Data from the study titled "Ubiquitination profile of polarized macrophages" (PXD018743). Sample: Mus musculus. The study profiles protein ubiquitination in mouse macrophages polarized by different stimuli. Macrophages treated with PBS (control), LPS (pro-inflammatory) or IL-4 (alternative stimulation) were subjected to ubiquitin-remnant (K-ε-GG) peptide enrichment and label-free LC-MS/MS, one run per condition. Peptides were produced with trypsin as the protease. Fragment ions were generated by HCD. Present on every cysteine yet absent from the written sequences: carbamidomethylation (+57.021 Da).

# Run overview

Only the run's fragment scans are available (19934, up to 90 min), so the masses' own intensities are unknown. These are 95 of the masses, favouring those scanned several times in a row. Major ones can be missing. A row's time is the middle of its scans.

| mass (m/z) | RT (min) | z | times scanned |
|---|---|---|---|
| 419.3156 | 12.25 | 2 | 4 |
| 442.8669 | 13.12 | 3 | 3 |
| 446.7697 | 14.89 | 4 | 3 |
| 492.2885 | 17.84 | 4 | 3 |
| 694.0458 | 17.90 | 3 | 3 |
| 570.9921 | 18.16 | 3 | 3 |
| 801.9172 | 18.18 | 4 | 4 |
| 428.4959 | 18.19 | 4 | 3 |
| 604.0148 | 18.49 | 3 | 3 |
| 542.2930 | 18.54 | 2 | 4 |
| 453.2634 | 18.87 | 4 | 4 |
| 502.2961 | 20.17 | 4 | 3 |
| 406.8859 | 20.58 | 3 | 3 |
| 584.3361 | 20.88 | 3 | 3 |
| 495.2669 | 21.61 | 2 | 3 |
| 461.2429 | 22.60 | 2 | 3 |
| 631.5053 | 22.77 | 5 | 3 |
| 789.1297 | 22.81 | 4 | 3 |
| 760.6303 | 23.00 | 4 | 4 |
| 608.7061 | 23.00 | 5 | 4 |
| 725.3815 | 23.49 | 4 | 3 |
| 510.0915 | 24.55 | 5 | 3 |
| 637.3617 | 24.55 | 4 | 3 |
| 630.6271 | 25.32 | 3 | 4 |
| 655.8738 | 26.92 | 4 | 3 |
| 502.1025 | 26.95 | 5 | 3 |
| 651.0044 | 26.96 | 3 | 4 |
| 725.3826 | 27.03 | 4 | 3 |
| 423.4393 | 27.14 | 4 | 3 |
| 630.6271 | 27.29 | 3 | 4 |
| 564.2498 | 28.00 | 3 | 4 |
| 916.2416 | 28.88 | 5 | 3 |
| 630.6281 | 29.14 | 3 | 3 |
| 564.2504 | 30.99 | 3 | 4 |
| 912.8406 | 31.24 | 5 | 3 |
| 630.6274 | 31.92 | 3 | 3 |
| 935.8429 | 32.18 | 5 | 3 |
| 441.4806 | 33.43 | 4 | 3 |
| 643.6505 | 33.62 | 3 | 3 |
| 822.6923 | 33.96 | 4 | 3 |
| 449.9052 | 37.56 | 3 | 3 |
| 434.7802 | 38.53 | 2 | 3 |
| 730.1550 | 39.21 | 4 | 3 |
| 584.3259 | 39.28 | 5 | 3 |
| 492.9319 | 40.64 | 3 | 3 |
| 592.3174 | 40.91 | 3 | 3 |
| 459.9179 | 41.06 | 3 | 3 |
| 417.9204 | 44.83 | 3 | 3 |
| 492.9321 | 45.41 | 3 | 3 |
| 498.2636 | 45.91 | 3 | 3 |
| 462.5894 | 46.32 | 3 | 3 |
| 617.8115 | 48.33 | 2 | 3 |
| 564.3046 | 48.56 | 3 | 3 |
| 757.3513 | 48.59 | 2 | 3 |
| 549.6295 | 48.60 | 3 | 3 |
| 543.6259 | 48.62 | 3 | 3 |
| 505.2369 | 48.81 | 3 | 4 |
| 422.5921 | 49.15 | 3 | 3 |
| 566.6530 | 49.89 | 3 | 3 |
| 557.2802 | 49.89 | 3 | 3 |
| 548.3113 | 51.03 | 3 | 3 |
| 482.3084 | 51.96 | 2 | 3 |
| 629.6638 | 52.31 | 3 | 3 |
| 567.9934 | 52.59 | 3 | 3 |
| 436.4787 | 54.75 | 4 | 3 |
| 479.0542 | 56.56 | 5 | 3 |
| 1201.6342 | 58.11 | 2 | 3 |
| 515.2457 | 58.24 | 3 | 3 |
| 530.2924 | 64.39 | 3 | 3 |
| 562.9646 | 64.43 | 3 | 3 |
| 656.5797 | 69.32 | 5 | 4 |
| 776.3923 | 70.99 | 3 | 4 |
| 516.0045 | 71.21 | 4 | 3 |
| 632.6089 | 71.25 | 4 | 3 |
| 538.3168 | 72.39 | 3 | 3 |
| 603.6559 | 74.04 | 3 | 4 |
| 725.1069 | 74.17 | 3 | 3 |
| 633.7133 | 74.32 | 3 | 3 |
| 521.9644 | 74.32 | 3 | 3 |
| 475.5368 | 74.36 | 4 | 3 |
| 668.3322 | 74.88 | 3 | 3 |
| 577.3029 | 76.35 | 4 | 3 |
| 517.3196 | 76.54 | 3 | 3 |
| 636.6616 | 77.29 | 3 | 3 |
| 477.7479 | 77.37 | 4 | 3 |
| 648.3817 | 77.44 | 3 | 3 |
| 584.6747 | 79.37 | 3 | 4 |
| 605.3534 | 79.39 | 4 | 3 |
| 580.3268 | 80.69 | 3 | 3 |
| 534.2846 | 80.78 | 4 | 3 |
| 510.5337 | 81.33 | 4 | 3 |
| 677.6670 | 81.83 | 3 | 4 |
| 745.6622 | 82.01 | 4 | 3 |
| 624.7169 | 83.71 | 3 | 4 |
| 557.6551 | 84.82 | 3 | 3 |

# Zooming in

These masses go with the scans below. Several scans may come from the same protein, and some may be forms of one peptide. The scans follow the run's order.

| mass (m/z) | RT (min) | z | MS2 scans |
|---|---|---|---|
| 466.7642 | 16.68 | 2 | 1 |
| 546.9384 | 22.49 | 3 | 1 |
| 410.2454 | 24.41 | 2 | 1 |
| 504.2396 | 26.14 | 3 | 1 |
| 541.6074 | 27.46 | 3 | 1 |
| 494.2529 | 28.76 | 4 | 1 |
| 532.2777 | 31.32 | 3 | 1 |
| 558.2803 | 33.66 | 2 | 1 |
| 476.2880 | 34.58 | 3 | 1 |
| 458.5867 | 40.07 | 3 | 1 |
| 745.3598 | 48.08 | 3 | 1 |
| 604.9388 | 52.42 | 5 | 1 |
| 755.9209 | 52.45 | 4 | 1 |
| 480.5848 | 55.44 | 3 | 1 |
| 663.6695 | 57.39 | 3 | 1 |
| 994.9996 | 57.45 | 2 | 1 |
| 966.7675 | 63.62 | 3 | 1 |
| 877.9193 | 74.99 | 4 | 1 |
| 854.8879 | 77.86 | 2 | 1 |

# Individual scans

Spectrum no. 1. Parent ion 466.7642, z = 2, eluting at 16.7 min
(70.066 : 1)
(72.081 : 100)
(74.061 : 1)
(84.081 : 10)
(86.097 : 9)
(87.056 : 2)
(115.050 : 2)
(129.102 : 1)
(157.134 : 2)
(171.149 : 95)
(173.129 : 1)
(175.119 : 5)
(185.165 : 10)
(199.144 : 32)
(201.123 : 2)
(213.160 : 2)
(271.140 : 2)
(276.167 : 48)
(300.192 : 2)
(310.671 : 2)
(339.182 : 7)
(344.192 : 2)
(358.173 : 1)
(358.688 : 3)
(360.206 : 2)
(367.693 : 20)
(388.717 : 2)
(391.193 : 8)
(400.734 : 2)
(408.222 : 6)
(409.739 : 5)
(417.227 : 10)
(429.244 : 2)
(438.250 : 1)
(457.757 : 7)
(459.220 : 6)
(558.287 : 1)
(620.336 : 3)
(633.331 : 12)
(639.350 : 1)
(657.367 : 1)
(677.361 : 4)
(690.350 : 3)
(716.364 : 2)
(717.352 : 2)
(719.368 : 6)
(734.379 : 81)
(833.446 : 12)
Peptide: VVTK[GG]DTR 0.90
Identified fragments: y_1 (175.12) | y_2 (276.17) | y_3 (391.19) | y_4 (633.33) | y_5 (734.38) | y_5²⁺ (367.69) | y_6 (833.45) | y_6²⁺ (417.23) | b_2 (199.14) | b_3 (300.19) | y_5-H2O (716.36) | y_5-NH3 (717.35) | y_5-H2O²⁺ (358.69) | y_6-H2O²⁺ (408.22) | b_5-H2O (639.35) | a_2 (171.15) | prec-H2O²⁺ (457.76) | internal VT-CO (173.13) | internal VT (201.12) | internal TK[GG] (344.19) | internal K[GG]D (358.17) | internal TK[GG]D (459.22) | internal VTK[GG]D (558.29) | imm. V (72.08) | imm. T (74.06)

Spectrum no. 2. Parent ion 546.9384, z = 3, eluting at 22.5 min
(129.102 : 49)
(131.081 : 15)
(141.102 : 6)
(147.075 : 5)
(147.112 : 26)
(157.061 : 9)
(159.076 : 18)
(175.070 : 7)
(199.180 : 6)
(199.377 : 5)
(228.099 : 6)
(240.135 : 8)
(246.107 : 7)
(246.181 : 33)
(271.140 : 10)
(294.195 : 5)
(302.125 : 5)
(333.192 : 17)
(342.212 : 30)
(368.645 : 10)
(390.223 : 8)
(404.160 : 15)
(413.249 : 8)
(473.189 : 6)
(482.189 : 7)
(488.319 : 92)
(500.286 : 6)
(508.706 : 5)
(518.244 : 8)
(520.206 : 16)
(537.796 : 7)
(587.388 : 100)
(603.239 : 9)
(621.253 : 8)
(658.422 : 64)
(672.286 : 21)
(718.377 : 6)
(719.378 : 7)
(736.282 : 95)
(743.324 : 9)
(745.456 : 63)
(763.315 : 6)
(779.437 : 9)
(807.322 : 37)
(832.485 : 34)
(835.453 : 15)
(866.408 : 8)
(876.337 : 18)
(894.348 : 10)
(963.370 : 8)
Peptide: KM[Oxidation]DETDASSAVK[GG]VK 0.99
Identified fragments: y_1 (147.11) | y_2 (246.18) | y_3 (488.32) | y_4 (587.39) | y_4²⁺ (294.20) | y_5 (658.42) | y_6 (745.46) | y_7 (832.49) | b_4 (520.21) | b_5 (621.25) | b_6 (736.28) | b_6²⁺ (368.65) | b_7 (807.32) | b_7²⁺ (404.16) | b_8 (894.35) | y_1-H2O (129.10) | b_5-H2O (603.24) | b_5-H2O²⁺ (302.13) | b_6-CH4SO (672.29) | b_7-CH4SO (743.32) | b_8-H2O (876.34) | b_9-H2O (963.37) | b_9-H2O²⁺ (482.19) | internal AS-CO (131.08) | internal SS-CO (147.08) | internal SS-H2O (157.06) | internal AS (159.08) | internal SS (175.07) | internal ASS-H2O (228.10) | internal ASS (246.11) | internal VK[GG] (342.21) | internal AVK[GG] (413.25) | internal SAVK[GG] (500.29)

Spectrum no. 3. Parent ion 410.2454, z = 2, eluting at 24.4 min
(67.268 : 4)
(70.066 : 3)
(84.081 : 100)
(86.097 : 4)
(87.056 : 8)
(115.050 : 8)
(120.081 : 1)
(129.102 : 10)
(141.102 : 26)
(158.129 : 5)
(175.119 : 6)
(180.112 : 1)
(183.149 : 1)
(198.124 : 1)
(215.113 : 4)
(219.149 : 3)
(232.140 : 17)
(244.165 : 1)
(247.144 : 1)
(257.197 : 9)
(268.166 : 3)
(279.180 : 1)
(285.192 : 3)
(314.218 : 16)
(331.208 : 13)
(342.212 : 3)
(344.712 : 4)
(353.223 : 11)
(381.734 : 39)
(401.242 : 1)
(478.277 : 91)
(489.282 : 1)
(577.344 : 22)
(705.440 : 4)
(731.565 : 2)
Peptide: unidentified

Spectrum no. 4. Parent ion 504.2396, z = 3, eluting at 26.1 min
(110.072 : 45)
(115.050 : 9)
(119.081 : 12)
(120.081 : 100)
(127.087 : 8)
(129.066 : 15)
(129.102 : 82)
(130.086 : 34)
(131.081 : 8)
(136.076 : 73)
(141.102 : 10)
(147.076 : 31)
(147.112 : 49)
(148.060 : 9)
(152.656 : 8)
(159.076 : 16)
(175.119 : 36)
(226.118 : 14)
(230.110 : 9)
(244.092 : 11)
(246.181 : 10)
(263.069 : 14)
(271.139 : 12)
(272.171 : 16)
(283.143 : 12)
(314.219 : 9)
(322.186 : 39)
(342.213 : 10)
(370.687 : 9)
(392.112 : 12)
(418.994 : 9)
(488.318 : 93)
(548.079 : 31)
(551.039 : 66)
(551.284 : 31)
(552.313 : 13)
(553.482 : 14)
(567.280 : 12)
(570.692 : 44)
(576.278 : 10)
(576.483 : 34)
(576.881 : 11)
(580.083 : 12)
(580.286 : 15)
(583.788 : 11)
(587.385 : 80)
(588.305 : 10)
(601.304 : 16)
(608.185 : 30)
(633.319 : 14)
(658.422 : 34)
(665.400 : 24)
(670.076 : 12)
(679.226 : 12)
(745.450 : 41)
Against scan 2, the neutral mass is about 128.10 Da lighter. Recurring here: scan 2's y_1, y_2, y_3, y_4, y_5 and y_6. Shifted by that mass: that scan's b_4 to 392.11 (b_3 here), b_6 to 608.19 (b_5 here), b_7 to 679.23 (b_6 here).
Peptide: M[Oxidation]DETDASSAVK[GG]VK 0.99
Identified fragments: y_1 (147.11) | y_2 (246.18) | y_3 (488.32) | y_4 (587.39) | y_5 (658.42) | y_6 (745.45) | b_2 (263.07) | b_3 (392.11) | b_5 (608.19) | b_6 (679.23) | y_1-H2O (129.10) | y_1-NH3 (130.09)

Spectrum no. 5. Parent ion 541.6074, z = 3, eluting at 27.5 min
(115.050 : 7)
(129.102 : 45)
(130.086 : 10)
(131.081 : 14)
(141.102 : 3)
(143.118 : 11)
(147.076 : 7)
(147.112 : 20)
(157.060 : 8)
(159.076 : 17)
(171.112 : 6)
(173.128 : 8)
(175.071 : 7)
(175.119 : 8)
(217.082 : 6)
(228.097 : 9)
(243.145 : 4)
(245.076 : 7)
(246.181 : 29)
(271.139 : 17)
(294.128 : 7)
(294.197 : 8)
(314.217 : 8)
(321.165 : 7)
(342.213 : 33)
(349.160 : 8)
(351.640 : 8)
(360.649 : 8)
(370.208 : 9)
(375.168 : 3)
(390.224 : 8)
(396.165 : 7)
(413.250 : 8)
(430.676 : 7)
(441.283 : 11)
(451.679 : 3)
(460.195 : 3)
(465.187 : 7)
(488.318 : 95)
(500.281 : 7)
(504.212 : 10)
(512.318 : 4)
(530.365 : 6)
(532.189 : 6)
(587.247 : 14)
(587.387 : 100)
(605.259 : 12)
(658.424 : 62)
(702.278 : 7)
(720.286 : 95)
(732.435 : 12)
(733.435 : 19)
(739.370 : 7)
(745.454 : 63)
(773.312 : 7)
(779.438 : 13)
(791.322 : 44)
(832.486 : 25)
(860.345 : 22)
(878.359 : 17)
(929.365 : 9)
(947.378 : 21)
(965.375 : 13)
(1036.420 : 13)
Compared with scan 2, this peptide measures about 15.99 Da lighter. The peaks in common include scan 2's y_1, y_2, y_3, y_4, y_4²⁺, y_5, y_6 and y_7. Moved by the same mass, divided by the ion's charge: that scan's b_4 to 504.21, b_5 to 605.26, b_6 to 720.29, b_6²⁺ to 360.65, b_7 to 791.32.
Peptide: KMDETDASSAVK[GG]VK 0.99
Identified fragments: y_1 (147.11) | y_2 (246.18) | y_3 (488.32) | y_4 (587.39) | y_4²⁺ (294.20) | y_5 (658.42) | y_6 (745.45) | y_7 (832.49) | b_3 (375.17) | b_4 (504.21) | b_5 (605.26) | b_6 (720.29) | b_6²⁺ (360.65) | b_7 (791.32) | b_7²⁺ (396.17) | b_8 (878.36) | b_10 (1036.42) | y_1-H2O (129.10) | y_1-NH3 (130.09) | b_5-H2O (587.25) | b_5-H2O²⁺ (294.13) | b_6-H2O (702.28) | b_6-H2O²⁺ (351.64) | b_7-H2O (773.31) | b_8-H2O (860.35) | b_8-H2O²⁺ (430.68) | b_9-H2O (947.38) | internal AS-CO (131.08) | internal AV-CO (143.12) | internal SS-CO (147.08) | internal SS-H2O (157.06) | internal AS (159.08) | internal AV (171.11) | internal SS (175.07) | internal TD (217.08) | internal DE (245.08) | internal VK[GG]-CO (314.22) | internal VK[GG] (342.21) | internal AVK[GG] (413.25) | internal VK[GG]V (441.28) | internal SAVK[GG] (500.28) | internal AVK[GG]V (512.32)

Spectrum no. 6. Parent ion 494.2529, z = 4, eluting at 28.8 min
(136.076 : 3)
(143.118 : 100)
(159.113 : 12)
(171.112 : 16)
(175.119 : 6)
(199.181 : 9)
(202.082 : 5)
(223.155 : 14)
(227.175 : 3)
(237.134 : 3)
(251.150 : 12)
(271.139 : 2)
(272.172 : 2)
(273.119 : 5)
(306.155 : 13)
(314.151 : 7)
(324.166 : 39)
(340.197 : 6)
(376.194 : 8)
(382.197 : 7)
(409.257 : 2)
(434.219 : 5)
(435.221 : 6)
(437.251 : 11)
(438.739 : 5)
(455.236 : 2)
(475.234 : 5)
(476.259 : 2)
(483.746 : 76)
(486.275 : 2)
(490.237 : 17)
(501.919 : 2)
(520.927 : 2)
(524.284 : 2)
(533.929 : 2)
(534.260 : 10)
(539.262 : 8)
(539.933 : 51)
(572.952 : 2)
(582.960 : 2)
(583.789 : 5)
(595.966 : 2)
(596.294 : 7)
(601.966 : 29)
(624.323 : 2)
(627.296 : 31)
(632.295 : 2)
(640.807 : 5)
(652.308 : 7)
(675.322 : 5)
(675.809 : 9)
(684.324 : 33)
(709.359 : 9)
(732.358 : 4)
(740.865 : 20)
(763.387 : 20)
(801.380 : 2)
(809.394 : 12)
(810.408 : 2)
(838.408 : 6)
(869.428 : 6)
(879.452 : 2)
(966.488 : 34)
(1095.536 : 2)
Peptide: GISVHISNAEPK[GG]HNSNR 0.99
Identified fragments: y_1 (175.12) | y_3 (376.19) | y_4 (490.24) | y_5 (627.30) | y_5²⁺ (314.15) | y_6 (869.43) | y_6²⁺ (435.22) | y_7 (966.49) | y_7²⁺ (483.75) | y_8 (1095.54) | y_9²⁺ (583.79) | y_10²⁺ (640.81) | y_11²⁺ (684.32) | y_12²⁺ (740.87) | y_13²⁺ (809.39) | y_13³⁺ (539.93) | y_14³⁺ (572.95) | y_15³⁺ (601.97) | b_2 (171.11) | y_7-NH3²⁺ (475.23) | y_8-H2O²⁺ (539.26) | y_10-NH3²⁺ (632.30) | y_11-H2O²⁺ (675.32) | y_11-NH3²⁺ (675.81) | y_12-NH3²⁺ (732.36) | b_5-H2O (476.26) | a_2 (143.12) | internal SN (202.08) | internal HI-CO (223.16) | internal VH (237.13) | internal HI (251.15) | internal SNA (273.12) | internal SVH-H2O (306.16) | internal SVH (324.17) | internal PK[GG] (340.20) | internal ISVH (437.25)

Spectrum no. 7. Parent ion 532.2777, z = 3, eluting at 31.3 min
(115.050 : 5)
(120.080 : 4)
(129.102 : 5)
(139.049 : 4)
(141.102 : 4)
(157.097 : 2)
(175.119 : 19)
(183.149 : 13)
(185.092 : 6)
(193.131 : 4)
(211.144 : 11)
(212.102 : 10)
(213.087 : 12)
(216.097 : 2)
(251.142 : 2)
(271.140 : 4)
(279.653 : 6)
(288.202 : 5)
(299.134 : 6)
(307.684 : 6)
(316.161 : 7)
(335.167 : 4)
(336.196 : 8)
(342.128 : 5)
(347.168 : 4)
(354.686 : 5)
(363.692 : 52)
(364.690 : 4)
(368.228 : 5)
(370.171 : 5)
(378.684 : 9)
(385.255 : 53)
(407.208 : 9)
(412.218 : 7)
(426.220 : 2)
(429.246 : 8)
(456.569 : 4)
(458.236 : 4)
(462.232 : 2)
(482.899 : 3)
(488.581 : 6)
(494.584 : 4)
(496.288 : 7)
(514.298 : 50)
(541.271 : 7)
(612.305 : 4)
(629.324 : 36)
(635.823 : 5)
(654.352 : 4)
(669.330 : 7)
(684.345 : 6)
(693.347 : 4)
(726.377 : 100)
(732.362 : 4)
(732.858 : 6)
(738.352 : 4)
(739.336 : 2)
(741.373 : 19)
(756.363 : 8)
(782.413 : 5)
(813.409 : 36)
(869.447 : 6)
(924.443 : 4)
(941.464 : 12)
Peptide: LPNSK[GG]QSPDEPLR 0.99
Identified fragments: y_1 (175.12) | y_2 (288.20) | y_3 (385.26) | y_3²⁺ (193.13) | y_4 (514.30) | y_5 (629.32) | y_6 (726.38) | y_6²⁺ (363.69) | y_7 (813.41) | y_7²⁺ (407.21) | y_8 (941.46) | y_10²⁺ (635.82) | y_12²⁺ (741.37) | y_12³⁺ (494.58) | b_2 (211.14) | b_4 (412.22) | b_5 (654.35) | b_6 (782.41) | b_7 (869.45) | b_9²⁺ (541.27) | y_3-NH3 (368.23) | y_4-H2O (496.29) | y_6-H2O²⁺ (354.69) | y_8-NH3 (924.44) | y_8-H2O²⁺ (462.23) | y_12-H2O²⁺ (732.36) | y_12-NH3²⁺ (732.86) | b_7-H2O²⁺ (426.22) | a_2 (183.15) | internal SP-CO (157.10) | internal SP (185.09) | internal PN (212.10) | internal PD (213.09) | internal QS (216.10) | internal PNS (299.13) | internal PDE (342.13) | internal SK[GG]Q (458.24) | internal PNSK[GG]Q (669.33) | internal PNSK[GG]QS (756.36)

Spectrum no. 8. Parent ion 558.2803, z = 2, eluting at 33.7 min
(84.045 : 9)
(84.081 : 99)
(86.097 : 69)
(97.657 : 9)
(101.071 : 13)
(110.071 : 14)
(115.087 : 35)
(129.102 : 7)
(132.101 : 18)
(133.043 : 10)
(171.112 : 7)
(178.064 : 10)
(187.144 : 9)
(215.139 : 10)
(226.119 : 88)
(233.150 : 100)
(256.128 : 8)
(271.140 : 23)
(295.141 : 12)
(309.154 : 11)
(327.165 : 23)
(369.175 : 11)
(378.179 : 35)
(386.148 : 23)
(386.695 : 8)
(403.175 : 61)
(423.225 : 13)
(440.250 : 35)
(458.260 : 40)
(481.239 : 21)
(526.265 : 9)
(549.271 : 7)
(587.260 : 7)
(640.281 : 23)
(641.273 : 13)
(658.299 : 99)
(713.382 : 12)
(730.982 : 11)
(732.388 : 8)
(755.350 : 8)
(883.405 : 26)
Peptide: CK[GG]PSAPQTL 0.99
Identified fragments: y_1 (132.10) | y_2 (233.15) | y_4 (458.26) | y_7 (713.38) | b_2 (403.18) | b_4 (587.26) | b_5 (658.30) | b_6 (755.35) | b_6²⁺ (378.18) | b_7 (883.41) | y_2-H2O (215.14) | y_4-H2O (440.25) | b_2-NH3 (386.15) | b_5-H2O (640.28) | b_5-NH3 (641.27) | b_6-H2O²⁺ (369.18) | a_1 (133.04) | prec-H2O²⁺ (549.27) | internal PQ (226.12) | internal PSA (256.13) | internal PQT-H2O (309.15) | internal PQT (327.17) | internal PSAPQ (481.24) | imm. Q-NH3 (84.05) | imm. L/I (86.10) | imm. Q (101.07)

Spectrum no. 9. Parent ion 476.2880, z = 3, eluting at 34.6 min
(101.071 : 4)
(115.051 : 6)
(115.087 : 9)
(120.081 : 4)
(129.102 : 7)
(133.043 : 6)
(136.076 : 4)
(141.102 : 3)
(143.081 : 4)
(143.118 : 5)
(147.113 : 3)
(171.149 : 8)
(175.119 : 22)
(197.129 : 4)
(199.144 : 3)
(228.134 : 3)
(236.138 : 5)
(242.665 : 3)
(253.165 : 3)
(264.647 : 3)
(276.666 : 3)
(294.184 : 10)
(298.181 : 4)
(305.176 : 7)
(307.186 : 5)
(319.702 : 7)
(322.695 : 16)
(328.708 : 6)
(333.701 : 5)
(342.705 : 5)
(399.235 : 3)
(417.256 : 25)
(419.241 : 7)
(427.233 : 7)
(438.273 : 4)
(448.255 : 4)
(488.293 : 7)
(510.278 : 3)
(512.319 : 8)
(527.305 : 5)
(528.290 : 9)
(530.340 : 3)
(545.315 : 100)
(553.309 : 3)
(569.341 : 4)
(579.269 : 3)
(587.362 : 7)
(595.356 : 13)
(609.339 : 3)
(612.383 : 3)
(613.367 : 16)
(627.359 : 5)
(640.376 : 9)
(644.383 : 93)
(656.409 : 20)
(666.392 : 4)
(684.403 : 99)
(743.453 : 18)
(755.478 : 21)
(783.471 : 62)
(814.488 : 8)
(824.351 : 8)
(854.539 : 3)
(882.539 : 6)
Peptide: IRELTAVVQK[GG]R 0.99
Identified fragments: y_1 (175.12) | y_2 (417.26) | y_3 (545.32) | y_4 (644.38) | y_4²⁺ (322.70) | y_5 (743.45) | y_6 (814.49) | b_3 (399.24) | b_4 (512.32) | b_5 (613.37) | b_5²⁺ (307.19) | b_6 (684.40) | b_6²⁺ (342.71) | b_7 (783.47) | b_8 (882.54) | y_3-H2O (527.31) | y_3-NH3 (528.29) | y_3-NH3²⁺ (264.65) | y_4-NH3 (627.36) | b_2-NH3 (253.17) | b_5-H2O (595.36) | b_5-H2O²⁺ (298.18) | b_6-H2O (666.39) | b_6-H2O²⁺ (333.70) | a_6 (656.41) | a_7 (755.48) | a_8 (854.54) | internal VV-CO (171.15) | internal VV (199.14) | internal VQ (228.13) | internal VVQK[GG] (569.34) | imm. Q (101.07)

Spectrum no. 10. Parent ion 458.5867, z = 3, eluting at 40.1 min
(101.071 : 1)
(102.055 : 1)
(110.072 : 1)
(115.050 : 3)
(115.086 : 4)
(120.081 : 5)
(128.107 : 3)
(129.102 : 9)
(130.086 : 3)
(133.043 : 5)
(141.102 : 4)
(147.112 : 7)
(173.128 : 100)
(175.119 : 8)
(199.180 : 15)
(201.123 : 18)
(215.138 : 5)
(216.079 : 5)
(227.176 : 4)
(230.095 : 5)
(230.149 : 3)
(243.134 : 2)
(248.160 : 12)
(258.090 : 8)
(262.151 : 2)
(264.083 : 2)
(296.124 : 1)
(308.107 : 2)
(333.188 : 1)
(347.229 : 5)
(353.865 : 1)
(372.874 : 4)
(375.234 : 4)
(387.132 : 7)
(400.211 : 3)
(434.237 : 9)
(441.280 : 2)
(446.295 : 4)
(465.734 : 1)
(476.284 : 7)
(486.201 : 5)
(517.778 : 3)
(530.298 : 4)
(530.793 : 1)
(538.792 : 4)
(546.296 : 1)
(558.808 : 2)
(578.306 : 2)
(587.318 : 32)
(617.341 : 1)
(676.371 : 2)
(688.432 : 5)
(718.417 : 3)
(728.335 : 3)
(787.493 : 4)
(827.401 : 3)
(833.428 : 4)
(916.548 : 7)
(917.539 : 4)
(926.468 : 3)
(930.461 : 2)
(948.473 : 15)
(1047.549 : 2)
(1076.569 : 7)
Peptide: SLPCEVK[GG]VVTK 0.99
Identified fragments: y_1 (147.11) | y_2 (248.16) | y_3 (347.23) | y_4 (446.30) | y_5 (688.43) | y_6 (787.49) | y_7 (916.55) | y_8 (1076.57) | y_8²⁺ (538.79) | y_9²⁺ (587.32) | b_2 (201.12) | y_1-H2O (129.10) | y_1-NH3 (130.09) | y_2-H2O (230.15) | y_4-NH3²⁺ (215.14) | y_9-H2O²⁺ (578.31) | a_2 (173.13) | internal PC-CO (230.10) | internal PC (258.09) | internal PCE (387.13) | internal VK[GG]V (441.28) | internal PCEV (486.20) | internal PCEVK[GG] (728.34) | internal PCEVK[GG]V (827.40) | imm. E (102.06) | imm. C(cam) (133.04)

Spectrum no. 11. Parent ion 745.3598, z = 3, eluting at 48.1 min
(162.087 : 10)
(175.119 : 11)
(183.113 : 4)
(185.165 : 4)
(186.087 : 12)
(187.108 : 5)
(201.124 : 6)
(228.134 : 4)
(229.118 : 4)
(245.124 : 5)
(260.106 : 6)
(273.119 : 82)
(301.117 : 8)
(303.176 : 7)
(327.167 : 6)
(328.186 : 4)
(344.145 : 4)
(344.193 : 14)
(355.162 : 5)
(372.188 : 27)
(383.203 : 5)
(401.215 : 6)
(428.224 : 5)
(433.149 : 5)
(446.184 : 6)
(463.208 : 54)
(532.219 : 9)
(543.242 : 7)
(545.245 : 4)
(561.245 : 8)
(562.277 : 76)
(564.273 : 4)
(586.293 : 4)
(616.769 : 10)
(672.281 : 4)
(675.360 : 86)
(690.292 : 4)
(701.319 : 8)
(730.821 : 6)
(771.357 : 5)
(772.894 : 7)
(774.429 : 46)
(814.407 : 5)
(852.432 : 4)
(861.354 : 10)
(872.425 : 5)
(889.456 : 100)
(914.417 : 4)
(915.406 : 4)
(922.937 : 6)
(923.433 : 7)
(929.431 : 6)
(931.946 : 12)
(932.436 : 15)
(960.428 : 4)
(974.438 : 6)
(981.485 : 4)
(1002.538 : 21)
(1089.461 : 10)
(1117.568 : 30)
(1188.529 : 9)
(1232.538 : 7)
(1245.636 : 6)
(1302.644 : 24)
Peptide: SGQVCGTK[GG]GQDIDVLVCQR 0.99
Identified fragments: y_1 (175.12) | y_2 (303.18) | y_3 (463.21) | y_4 (562.28) | y_5 (675.36) | y_6 (774.43) | y_7 (889.46) | y_8 (1002.54) | y_9 (1117.57) | y_10 (1245.64) | y_11 (1302.64) | y_12²⁺ (772.89) | y_15²⁺ (931.95) | y_16²⁺ (981.49) | b_3 (273.12) | b_4 (372.19) | b_5 (532.22) | b_7 (690.29) | b_11 (1232.54) | b_11²⁺ (616.77) | b_13²⁺ (730.82) | y_3-NH3 (446.18) | y_4-NH3 (545.25) | y_7-NH3 (872.43) | y_13-H2O²⁺ (814.41) | y_15-H2O²⁺ (922.94) | y_15-NH3²⁺ (923.43) | b_4-NH3 (355.16) | b_7-H2O (672.28) | b_8-H2O (914.42) | b_8-NH3 (915.41) | b_14-H2O²⁺ (771.36) | a_3 (245.12) | a_4 (344.19) | internal GQ (186.09) | internal DI-CO (201.12) | internal QV (228.13) | internal DI (229.12) | internal VC (260.11) | internal IDV (328.19) | internal DID (344.15) | internal GTK[GG]-H2O (383.20) | internal GTK[GG] (401.22) | internal K[GG]GQ (428.22) | internal CGTK[GG] (561.25)

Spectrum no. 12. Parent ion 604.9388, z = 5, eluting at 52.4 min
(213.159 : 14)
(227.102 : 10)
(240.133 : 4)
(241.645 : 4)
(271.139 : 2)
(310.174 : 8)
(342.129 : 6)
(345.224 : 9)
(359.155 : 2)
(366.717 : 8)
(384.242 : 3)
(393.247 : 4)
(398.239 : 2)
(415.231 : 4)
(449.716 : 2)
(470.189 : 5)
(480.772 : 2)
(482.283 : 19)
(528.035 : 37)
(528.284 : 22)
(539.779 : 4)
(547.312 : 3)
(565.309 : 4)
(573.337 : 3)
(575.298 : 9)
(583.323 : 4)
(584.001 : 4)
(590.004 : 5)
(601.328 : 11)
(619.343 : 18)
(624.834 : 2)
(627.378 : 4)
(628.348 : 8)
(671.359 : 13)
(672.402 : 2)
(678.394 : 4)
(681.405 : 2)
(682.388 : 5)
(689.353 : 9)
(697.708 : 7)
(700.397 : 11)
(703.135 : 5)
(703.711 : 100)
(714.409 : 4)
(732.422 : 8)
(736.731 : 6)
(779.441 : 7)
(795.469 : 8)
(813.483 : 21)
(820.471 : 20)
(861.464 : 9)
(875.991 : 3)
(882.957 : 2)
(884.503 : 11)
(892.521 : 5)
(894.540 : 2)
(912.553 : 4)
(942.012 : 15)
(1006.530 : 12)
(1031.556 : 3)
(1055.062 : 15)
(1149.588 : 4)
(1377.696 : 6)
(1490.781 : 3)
Peptide: IVTK[GG]ASVVPEDQPLRLEAVEIHHGIR 0.99
Identified fragments: y_3 (345.22) | y_4 (482.28) | y_4²⁺ (241.65) | y_5 (619.34) | y_5²⁺ (310.17) | y_6 (732.42) | y_6²⁺ (366.72) | y_7 (861.46) | y_8²⁺ (480.77) | y_9 (1031.56) | y_14²⁺ (820.47) | y_14³⁺ (547.31) | y_15²⁺ (884.50) | y_15³⁺ (590.00) | y_16²⁺ (942.01) | y_16³⁺ (628.35) | y_17²⁺ (1006.53) | y_17³⁺ (671.36) | y_18²⁺ (1055.06) | y_18³⁺ (703.71) | y_19³⁺ (736.73) | b_2 (213.16) | b_5 (627.38) | b_6 (714.41) | b_7 (813.48) | b_8 (912.55) | b_15³⁺ (583.32) | y_15-NH3²⁺ (875.99) | b_7-H2O (795.47) | b_7-H2O²⁺ (398.24) | b_8-H2O (894.54) | prec-H2O⁵⁺ (601.33) | internal PE (227.10) | internal PED (342.13) | internal TK[GG]A (415.23) | internal PEDQ (470.19)

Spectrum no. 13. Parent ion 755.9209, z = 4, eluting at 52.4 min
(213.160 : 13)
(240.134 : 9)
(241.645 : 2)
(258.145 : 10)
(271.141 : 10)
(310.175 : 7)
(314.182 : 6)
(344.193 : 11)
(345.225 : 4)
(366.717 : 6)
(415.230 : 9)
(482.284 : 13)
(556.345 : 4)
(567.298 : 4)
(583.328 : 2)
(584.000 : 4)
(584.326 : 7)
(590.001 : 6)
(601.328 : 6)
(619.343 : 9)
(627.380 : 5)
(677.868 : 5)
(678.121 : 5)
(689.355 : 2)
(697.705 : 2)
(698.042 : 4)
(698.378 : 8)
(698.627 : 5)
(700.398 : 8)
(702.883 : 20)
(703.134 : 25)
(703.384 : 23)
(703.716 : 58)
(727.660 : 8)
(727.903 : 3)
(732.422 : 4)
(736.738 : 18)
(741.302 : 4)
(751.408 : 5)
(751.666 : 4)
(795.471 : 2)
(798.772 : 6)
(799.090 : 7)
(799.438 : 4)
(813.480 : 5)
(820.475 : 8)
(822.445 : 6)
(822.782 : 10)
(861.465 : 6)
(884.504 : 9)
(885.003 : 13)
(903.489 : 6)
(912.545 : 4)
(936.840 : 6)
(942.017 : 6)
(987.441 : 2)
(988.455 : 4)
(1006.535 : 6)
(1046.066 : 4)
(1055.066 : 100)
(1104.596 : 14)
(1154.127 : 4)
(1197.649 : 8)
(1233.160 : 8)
The same neutral mass as scan 12, at another charge and at about the same time. Shared peaks include scan 12's y_14²⁺, y_15²⁺, y_15³⁺, y_16²⁺, y_17²⁺, y_18²⁺, y_18³⁺ and y_19³⁺.
Peptide: IVTK[GG]ASVVPEDQPLRLEAVEIHHGIR 0.99
Identified fragments: y_3 (345.23) | y_4 (482.28) | y_4²⁺ (241.65) | y_5 (619.34) | y_5²⁺ (310.18) | y_6 (732.42) | y_6²⁺ (366.72) | y_7 (861.47) | y_14²⁺ (820.48) | y_15²⁺ (884.50) | y_15³⁺ (590.00) | y_16²⁺ (942.02) | y_17²⁺ (1006.54) | y_18²⁺ (1055.07) | y_18³⁺ (703.72) | y_19²⁺ (1104.60) | y_19³⁺ (736.74) | y_20²⁺ (1154.13) | y_21²⁺ (1197.65) | y_21³⁺ (798.77) | y_22²⁺ (1233.16) | y_22³⁺ (822.45) | y_24³⁺ (936.84) | y_24⁴⁺ (702.88) | b_2 (213.16) | b_4 (556.35) | b_5 (627.38) | b_7 (813.48) | b_8 (912.55) | b_15³⁺ (583.33) | y_18-H2O²⁺ (1046.07) | b_7-H2O (795.47) | prec-H2O⁴⁺ (751.41) | prec-NH3⁴⁺ (751.67) | internal ASV-H2O (240.13) | internal ASV (258.15) | internal K[GG]A (314.18) | internal TK[GG] (344.19) | internal TK[GG]A (415.23) | y_24⁴⁺ M+1 (703.13) | y_24⁴⁺ M+2 (703.38) | y_22³⁺ M+1 (822.78) | y_15²⁺ M+1 (885.00)

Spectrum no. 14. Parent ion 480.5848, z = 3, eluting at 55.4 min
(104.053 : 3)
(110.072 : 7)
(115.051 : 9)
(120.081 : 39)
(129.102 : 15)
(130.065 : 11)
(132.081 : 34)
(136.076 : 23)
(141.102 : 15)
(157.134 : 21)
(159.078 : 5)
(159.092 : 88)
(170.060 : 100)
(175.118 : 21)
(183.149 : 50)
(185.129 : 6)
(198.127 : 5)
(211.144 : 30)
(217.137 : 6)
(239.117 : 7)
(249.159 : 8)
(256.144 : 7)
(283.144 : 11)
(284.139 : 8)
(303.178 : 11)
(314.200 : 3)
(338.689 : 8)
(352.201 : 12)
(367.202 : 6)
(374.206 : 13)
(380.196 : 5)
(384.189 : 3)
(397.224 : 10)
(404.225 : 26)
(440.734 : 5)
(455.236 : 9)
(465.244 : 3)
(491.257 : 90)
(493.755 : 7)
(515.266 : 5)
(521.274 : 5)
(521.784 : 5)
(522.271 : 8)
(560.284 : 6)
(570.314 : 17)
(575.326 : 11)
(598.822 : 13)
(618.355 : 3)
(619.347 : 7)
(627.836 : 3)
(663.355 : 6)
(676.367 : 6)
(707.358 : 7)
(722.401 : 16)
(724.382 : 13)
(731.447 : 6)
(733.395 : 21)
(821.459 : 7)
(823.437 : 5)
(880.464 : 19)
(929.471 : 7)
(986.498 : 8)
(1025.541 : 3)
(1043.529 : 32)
Peptide: WPIYFK[GG]STQR 0.99
Identified fragments: y_1 (175.12) | y_2 (303.18) | y_3 (404.23) | y_4 (491.26) | y_5 (733.40) | y_5²⁺ (367.20) | y_6 (880.46) | y_6²⁺ (440.73) | y_7 (1043.53) | y_7²⁺ (522.27) | b_2 (284.14) | b_3 (397.22) | b_4 (560.28) | b_5 (707.36) | a_2 (256.14) | internal PI-CO (183.15) | internal PI (211.14) | internal PIY (374.21) | internal PIYF (521.27) | imm. F (120.08) | imm. Y (136.08) | imm. W (159.09)

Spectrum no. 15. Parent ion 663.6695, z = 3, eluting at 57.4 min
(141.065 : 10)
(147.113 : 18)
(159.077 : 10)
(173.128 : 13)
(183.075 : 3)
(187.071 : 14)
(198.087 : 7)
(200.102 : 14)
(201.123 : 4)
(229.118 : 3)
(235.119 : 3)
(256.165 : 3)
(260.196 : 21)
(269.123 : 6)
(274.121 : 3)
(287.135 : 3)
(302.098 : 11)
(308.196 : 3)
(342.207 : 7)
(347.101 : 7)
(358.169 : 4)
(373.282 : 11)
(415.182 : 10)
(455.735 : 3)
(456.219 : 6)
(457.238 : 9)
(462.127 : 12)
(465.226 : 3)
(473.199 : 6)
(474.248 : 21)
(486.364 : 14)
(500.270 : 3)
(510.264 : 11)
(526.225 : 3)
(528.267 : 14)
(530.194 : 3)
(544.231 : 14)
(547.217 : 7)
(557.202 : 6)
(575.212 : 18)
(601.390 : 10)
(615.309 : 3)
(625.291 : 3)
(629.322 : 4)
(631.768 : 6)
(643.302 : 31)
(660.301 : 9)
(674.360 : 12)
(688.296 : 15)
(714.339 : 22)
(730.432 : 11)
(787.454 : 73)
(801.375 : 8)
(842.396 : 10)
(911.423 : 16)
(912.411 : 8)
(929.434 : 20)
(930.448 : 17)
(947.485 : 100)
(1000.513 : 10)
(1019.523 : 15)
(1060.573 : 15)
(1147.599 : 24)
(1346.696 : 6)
Peptide: ADDK[GG]VAQSLCGEDLIIK 0.99
Identified fragments: y_1 (147.11) | y_2 (260.20) | y_3 (373.28) | y_4 (486.36) | y_5 (601.39) | y_6 (730.43) | y_7 (787.45) | y_8 (947.49) | y_8²⁺ (474.25) | y_9 (1060.57) | y_10 (1147.60) | y_12 (1346.70) | b_2 (187.07) | b_3 (302.10) | b_4 (544.23) | b_5 (643.30) | b_6 (714.34) | b_7 (842.40) | b_8 (929.43) | y_8-NH3 (930.45) | y_11-H2O²⁺ (629.32) | b_4-H2O (526.23) | b_5-H2O (625.29) | b_8-H2O (911.42) | b_8-NH3 (912.41) | b_8-H2O²⁺ (456.22) | a_2 (159.08) | a_5 (615.31) | internal SL-CO (173.13) | internal AQ (200.10) | internal SL (201.12) | internal DL (229.12) | internal AQS-H2O (269.12) | internal LC (274.12) | internal AQS (287.14) | internal CGE (347.10) | internal DK[GG] (358.17) | internal GEDL (415.18) | internal DK[GG]V (457.24) | internal CGED (462.13) | internal DDK[GG] (473.20)

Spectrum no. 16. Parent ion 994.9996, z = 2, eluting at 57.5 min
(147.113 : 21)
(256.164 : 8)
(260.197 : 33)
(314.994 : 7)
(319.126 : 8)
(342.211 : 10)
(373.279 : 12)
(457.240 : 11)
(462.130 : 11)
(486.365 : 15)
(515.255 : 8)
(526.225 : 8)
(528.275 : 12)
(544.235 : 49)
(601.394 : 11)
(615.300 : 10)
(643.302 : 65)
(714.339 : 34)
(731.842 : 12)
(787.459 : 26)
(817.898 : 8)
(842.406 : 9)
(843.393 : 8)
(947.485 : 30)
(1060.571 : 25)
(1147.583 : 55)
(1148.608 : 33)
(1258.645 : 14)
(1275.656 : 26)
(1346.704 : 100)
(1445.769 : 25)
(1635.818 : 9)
Same neutral mass as scan 15, at another charge and at about the same time. Shared peaks include scan 15's y_3, y_4, y_5, y_7, y_8, y_9, y_10 and y_12.
Peptide: ADDK[GG]VAQSLCGEDLIIK 0.99
Identified fragments: y_1 (147.11) | y_2 (260.20) | y_3 (373.28) | y_4 (486.37) | y_5 (601.39) | y_7 (787.46) | y_8 (947.49) | y_9 (1060.57) | y_10 (1147.58) | y_11 (1275.66) | y_12 (1346.70) | y_13 (1445.77) | b_4 (544.24) | b_5 (643.30) | b_6 (714.34) | b_7 (842.41) | y_11-NH3 (1258.65) | b_4-H2O (526.23) | internal K[GG]V (342.21) | internal DK[GG]V (457.24) | internal CGED (462.13) | internal DK[GG]VA (528.28)

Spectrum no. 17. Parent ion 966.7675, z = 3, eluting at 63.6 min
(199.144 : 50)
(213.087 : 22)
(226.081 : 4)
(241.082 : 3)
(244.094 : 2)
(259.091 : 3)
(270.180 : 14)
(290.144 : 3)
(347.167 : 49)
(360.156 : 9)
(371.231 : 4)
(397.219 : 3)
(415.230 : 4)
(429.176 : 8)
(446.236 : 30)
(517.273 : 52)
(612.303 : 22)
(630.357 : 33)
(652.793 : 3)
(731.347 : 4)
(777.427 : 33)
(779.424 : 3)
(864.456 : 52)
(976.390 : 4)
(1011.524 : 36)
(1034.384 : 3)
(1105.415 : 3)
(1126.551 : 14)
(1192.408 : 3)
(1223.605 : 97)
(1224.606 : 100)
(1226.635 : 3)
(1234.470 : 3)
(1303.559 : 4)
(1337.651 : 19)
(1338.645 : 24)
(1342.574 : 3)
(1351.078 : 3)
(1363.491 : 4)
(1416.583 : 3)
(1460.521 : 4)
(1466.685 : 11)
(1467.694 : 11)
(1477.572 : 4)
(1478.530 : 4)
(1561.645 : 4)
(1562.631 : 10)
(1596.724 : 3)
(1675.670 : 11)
Peptide: VVATK[GG]DCDGNEEENPDFSFLAVGDR 0.99
Identified fragments: y_2 (290.14) | y_3 (347.17) | y_4 (446.24) | y_5 (517.27) | y_6 (630.36) | y_7 (777.43) | y_8 (864.46) | y_9 (1011.52) | y_10 (1126.55) | y_11 (1223.61) | y_11²⁺ (612.30) | y_12 (1337.65) | y_13 (1466.69) | b_2 (199.14) | b_3 (270.18) | b_4 (371.23) | b_11 (1303.56) | b_13 (1561.65) | b_14 (1675.67) | internal PD (213.09) | internal NE-H2O (226.08) | internal EE-H2O (241.08) | internal NE (244.09) | internal EE (259.09) | internal PDF (360.16) | internal ATK[GG]-H2O (397.22) | internal ATK[GG] (415.23) | y_11 M+1 (1224.61) | y_12 M+1 (1338.65) | y_13 M+1 (1467.69)

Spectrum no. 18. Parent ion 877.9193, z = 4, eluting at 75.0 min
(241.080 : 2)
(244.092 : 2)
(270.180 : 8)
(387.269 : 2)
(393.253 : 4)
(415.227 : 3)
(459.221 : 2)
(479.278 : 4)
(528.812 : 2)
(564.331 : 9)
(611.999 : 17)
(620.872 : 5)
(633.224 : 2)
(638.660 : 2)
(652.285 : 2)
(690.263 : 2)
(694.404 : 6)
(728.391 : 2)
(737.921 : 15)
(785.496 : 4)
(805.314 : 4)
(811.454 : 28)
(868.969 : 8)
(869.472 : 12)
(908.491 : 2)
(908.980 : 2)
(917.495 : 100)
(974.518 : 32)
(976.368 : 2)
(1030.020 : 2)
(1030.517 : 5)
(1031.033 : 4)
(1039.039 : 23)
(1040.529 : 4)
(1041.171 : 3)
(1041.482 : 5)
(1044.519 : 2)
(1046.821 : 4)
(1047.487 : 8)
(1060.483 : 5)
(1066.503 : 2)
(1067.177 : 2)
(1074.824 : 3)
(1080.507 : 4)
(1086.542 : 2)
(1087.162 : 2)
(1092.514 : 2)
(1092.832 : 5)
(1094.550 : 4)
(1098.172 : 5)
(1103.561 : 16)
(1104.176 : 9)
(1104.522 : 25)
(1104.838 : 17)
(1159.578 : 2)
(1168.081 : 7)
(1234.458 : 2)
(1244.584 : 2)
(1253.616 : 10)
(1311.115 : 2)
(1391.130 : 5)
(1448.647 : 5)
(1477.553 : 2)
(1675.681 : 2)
Relative to scan 17, this peptide measures about 610.37 Da heavier. Shared peaks include scan 17's b_3 and b_14. Moved by the same mass, divided by the ion's charge: that scan's y_11²⁺ to 917.50 (y_16²⁺ here).
Peptide: VVATK[GG]DCDGNEEENPDFSFLAVGDRLEVLR 0.99
Identified fragments: y_3 (387.27) | y_6 (785.50) | y_6²⁺ (393.25) | y_8²⁺ (479.28) | y_9²⁺ (528.81) | y_10²⁺ (564.33) | y_11²⁺ (620.87) | y_12²⁺ (694.40) | y_13²⁺ (737.92) | y_14²⁺ (811.45) | y_15²⁺ (868.97) | y_16²⁺ (917.50) | y_16³⁺ (612.00) | y_17²⁺ (974.52) | y_18²⁺ (1039.04) | y_19²⁺ (1103.56) | y_20²⁺ (1168.08) | y_22²⁺ (1253.62) | y_23²⁺ (1311.12) | y_24²⁺ (1391.13) | y_25²⁺ (1448.65) | y_26³⁺ (1046.82) | y_27³⁺ (1080.51) | y_28³⁺ (1104.18) | b_3 (270.18) | b_6 (728.39) | b_9 (1060.48) | b_11²⁺ (652.29) | b_14 (1675.68) | b_27³⁺ (1041.48) | y_16-H2O²⁺ (908.49) | y_16-NH3²⁺ (908.98) | y_18-H2O²⁺ (1030.02) | y_18-NH3²⁺ (1030.52) | y_19-H2O²⁺ (1094.55) | y_20-NH3²⁺ (1159.58) | internal NE (244.09) | internal ATK[GG] (415.23) | internal TK[GG]D (459.22) | internal K[GG]DCD (633.22) | y_15²⁺ M+1 (869.47)

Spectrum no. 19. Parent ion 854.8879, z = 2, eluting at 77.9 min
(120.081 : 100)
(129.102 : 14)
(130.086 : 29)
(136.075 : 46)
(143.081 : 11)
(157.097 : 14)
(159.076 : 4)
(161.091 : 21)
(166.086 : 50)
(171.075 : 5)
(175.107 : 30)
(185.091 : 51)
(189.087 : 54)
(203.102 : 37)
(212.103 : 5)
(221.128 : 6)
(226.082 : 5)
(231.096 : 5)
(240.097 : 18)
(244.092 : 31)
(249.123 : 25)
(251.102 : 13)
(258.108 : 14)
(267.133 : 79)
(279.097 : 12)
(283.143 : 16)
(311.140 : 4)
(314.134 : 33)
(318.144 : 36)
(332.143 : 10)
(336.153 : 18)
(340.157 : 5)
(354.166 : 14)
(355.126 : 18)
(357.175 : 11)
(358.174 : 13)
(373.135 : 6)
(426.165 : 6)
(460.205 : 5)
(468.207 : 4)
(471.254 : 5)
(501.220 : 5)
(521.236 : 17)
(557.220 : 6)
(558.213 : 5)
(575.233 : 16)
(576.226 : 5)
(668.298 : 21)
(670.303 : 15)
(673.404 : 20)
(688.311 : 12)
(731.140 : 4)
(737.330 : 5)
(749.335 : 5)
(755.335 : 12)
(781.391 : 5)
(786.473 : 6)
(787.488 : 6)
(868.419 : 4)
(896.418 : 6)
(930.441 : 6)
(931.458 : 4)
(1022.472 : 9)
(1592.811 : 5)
Peptide: TTEQDLK[GG]DYFSTF 0.99
Identified fragments: y_1 (166.09) | y_2 (267.13) | y_3 (354.17) | b_2 (203.10) | b_3 (332.14) | b_4 (460.21) | b_5 (575.23) | b_6 (688.31) | b_7 (930.44) | y_2-H2O (249.12) | y_3-H2O (336.15) | b_2-H2O (185.09) | b_3-H2O (314.13) | b_5-H2O (557.22) | b_5-NH3 (558.21) | b_6-H2O (670.30) | a_2 (175.11) | internal ST-CO (161.09) | internal ST-H2O (171.08) | internal ST (189.09) | internal TE (231.10) | internal EQ-H2O (240.10) | internal QD (244.09) | internal DY-CO (251.10) | internal EQ (258.11) | internal DY (279.10) | internal YF-CO (283.14) | internal YF (311.14) | internal EQD-H2O (355.13) | internal QDL (357.18) | internal K[GG]D (358.17) | internal EQD (373.14) | internal DYF (426.17) | internal DLK[GG] (471.25) | internal K[GG]DY (521.24) | imm. F (120.08) | imm. Y (136.08)

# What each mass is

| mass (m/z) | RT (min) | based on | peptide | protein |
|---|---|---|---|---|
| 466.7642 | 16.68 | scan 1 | VVTK[GG]DTR | Themis2 |
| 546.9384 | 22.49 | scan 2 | KM[Oxidation]DETDASSAVK[GG]VK | Tardbp |
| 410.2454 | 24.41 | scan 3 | not assigned | - |
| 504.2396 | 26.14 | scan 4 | M[Oxidation]DETDASSAVK[GG]VK | Tardbp |
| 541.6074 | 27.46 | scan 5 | KMDETDASSAVK[GG]VK | Tardbp |
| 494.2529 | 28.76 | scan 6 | GISVHISNAEPK[GG]HNSNR | Tardbp |
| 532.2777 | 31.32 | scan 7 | LPNSK[GG]QSPDEPLR | Tardbp |
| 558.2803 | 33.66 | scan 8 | CK[GG]PSAPQTL | Themis2 |
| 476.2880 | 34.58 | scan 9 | IRELTAVVQK[GG]R | Rps3 |
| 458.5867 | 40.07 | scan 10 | SLPCEVK[GG]VVTK | Themis2 |
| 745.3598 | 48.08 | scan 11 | SGQVCGTK[GG]GQDIDVLVCQR | Themis2 |
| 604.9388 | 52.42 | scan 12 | IVTK[GG]ASVVPEDQPLRLEAVEIHHGIR | Themis2 |
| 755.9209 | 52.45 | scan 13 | IVTK[GG]ASVVPEDQPLRLEAVEIHHGIR | Themis2 |
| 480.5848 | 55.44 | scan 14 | WPIYFK[GG]STQR | Themis2 |
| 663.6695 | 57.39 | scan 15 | ADDK[GG]VAQSLCGEDLIIK | Tardbp |
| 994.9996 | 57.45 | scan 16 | ADDK[GG]VAQSLCGEDLIIK | Tardbp |
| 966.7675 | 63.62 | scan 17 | VVATK[GG]DCDGNEEENPDFSFLAVGDR | Themis2 |
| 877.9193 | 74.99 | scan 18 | VVATK[GG]DCDGNEEENPDFSFLAVGDRLEVLR | Themis2 |
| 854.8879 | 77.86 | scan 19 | TTEQDLK[GG]DYFSTF | Tardbp |

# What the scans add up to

- Scans 1, 8, 10, 11, 12, 13, 14, 17 and 18: 8 peptides of Protein THEMIS2 (Themis2, Q91YX0). These scans cover residues 107-142, 169-177, 348-396 and 451-464 of its 663 residues.
- Scans 2, 4, 5, 6, 7, 15, 16 and 19: 6 peptides of TAR DNA-binding protein 43 (Tardbp, Q921F2). These scans cover residues 84-97, 115-127, 177-189 and 235-268 of its 414 residues.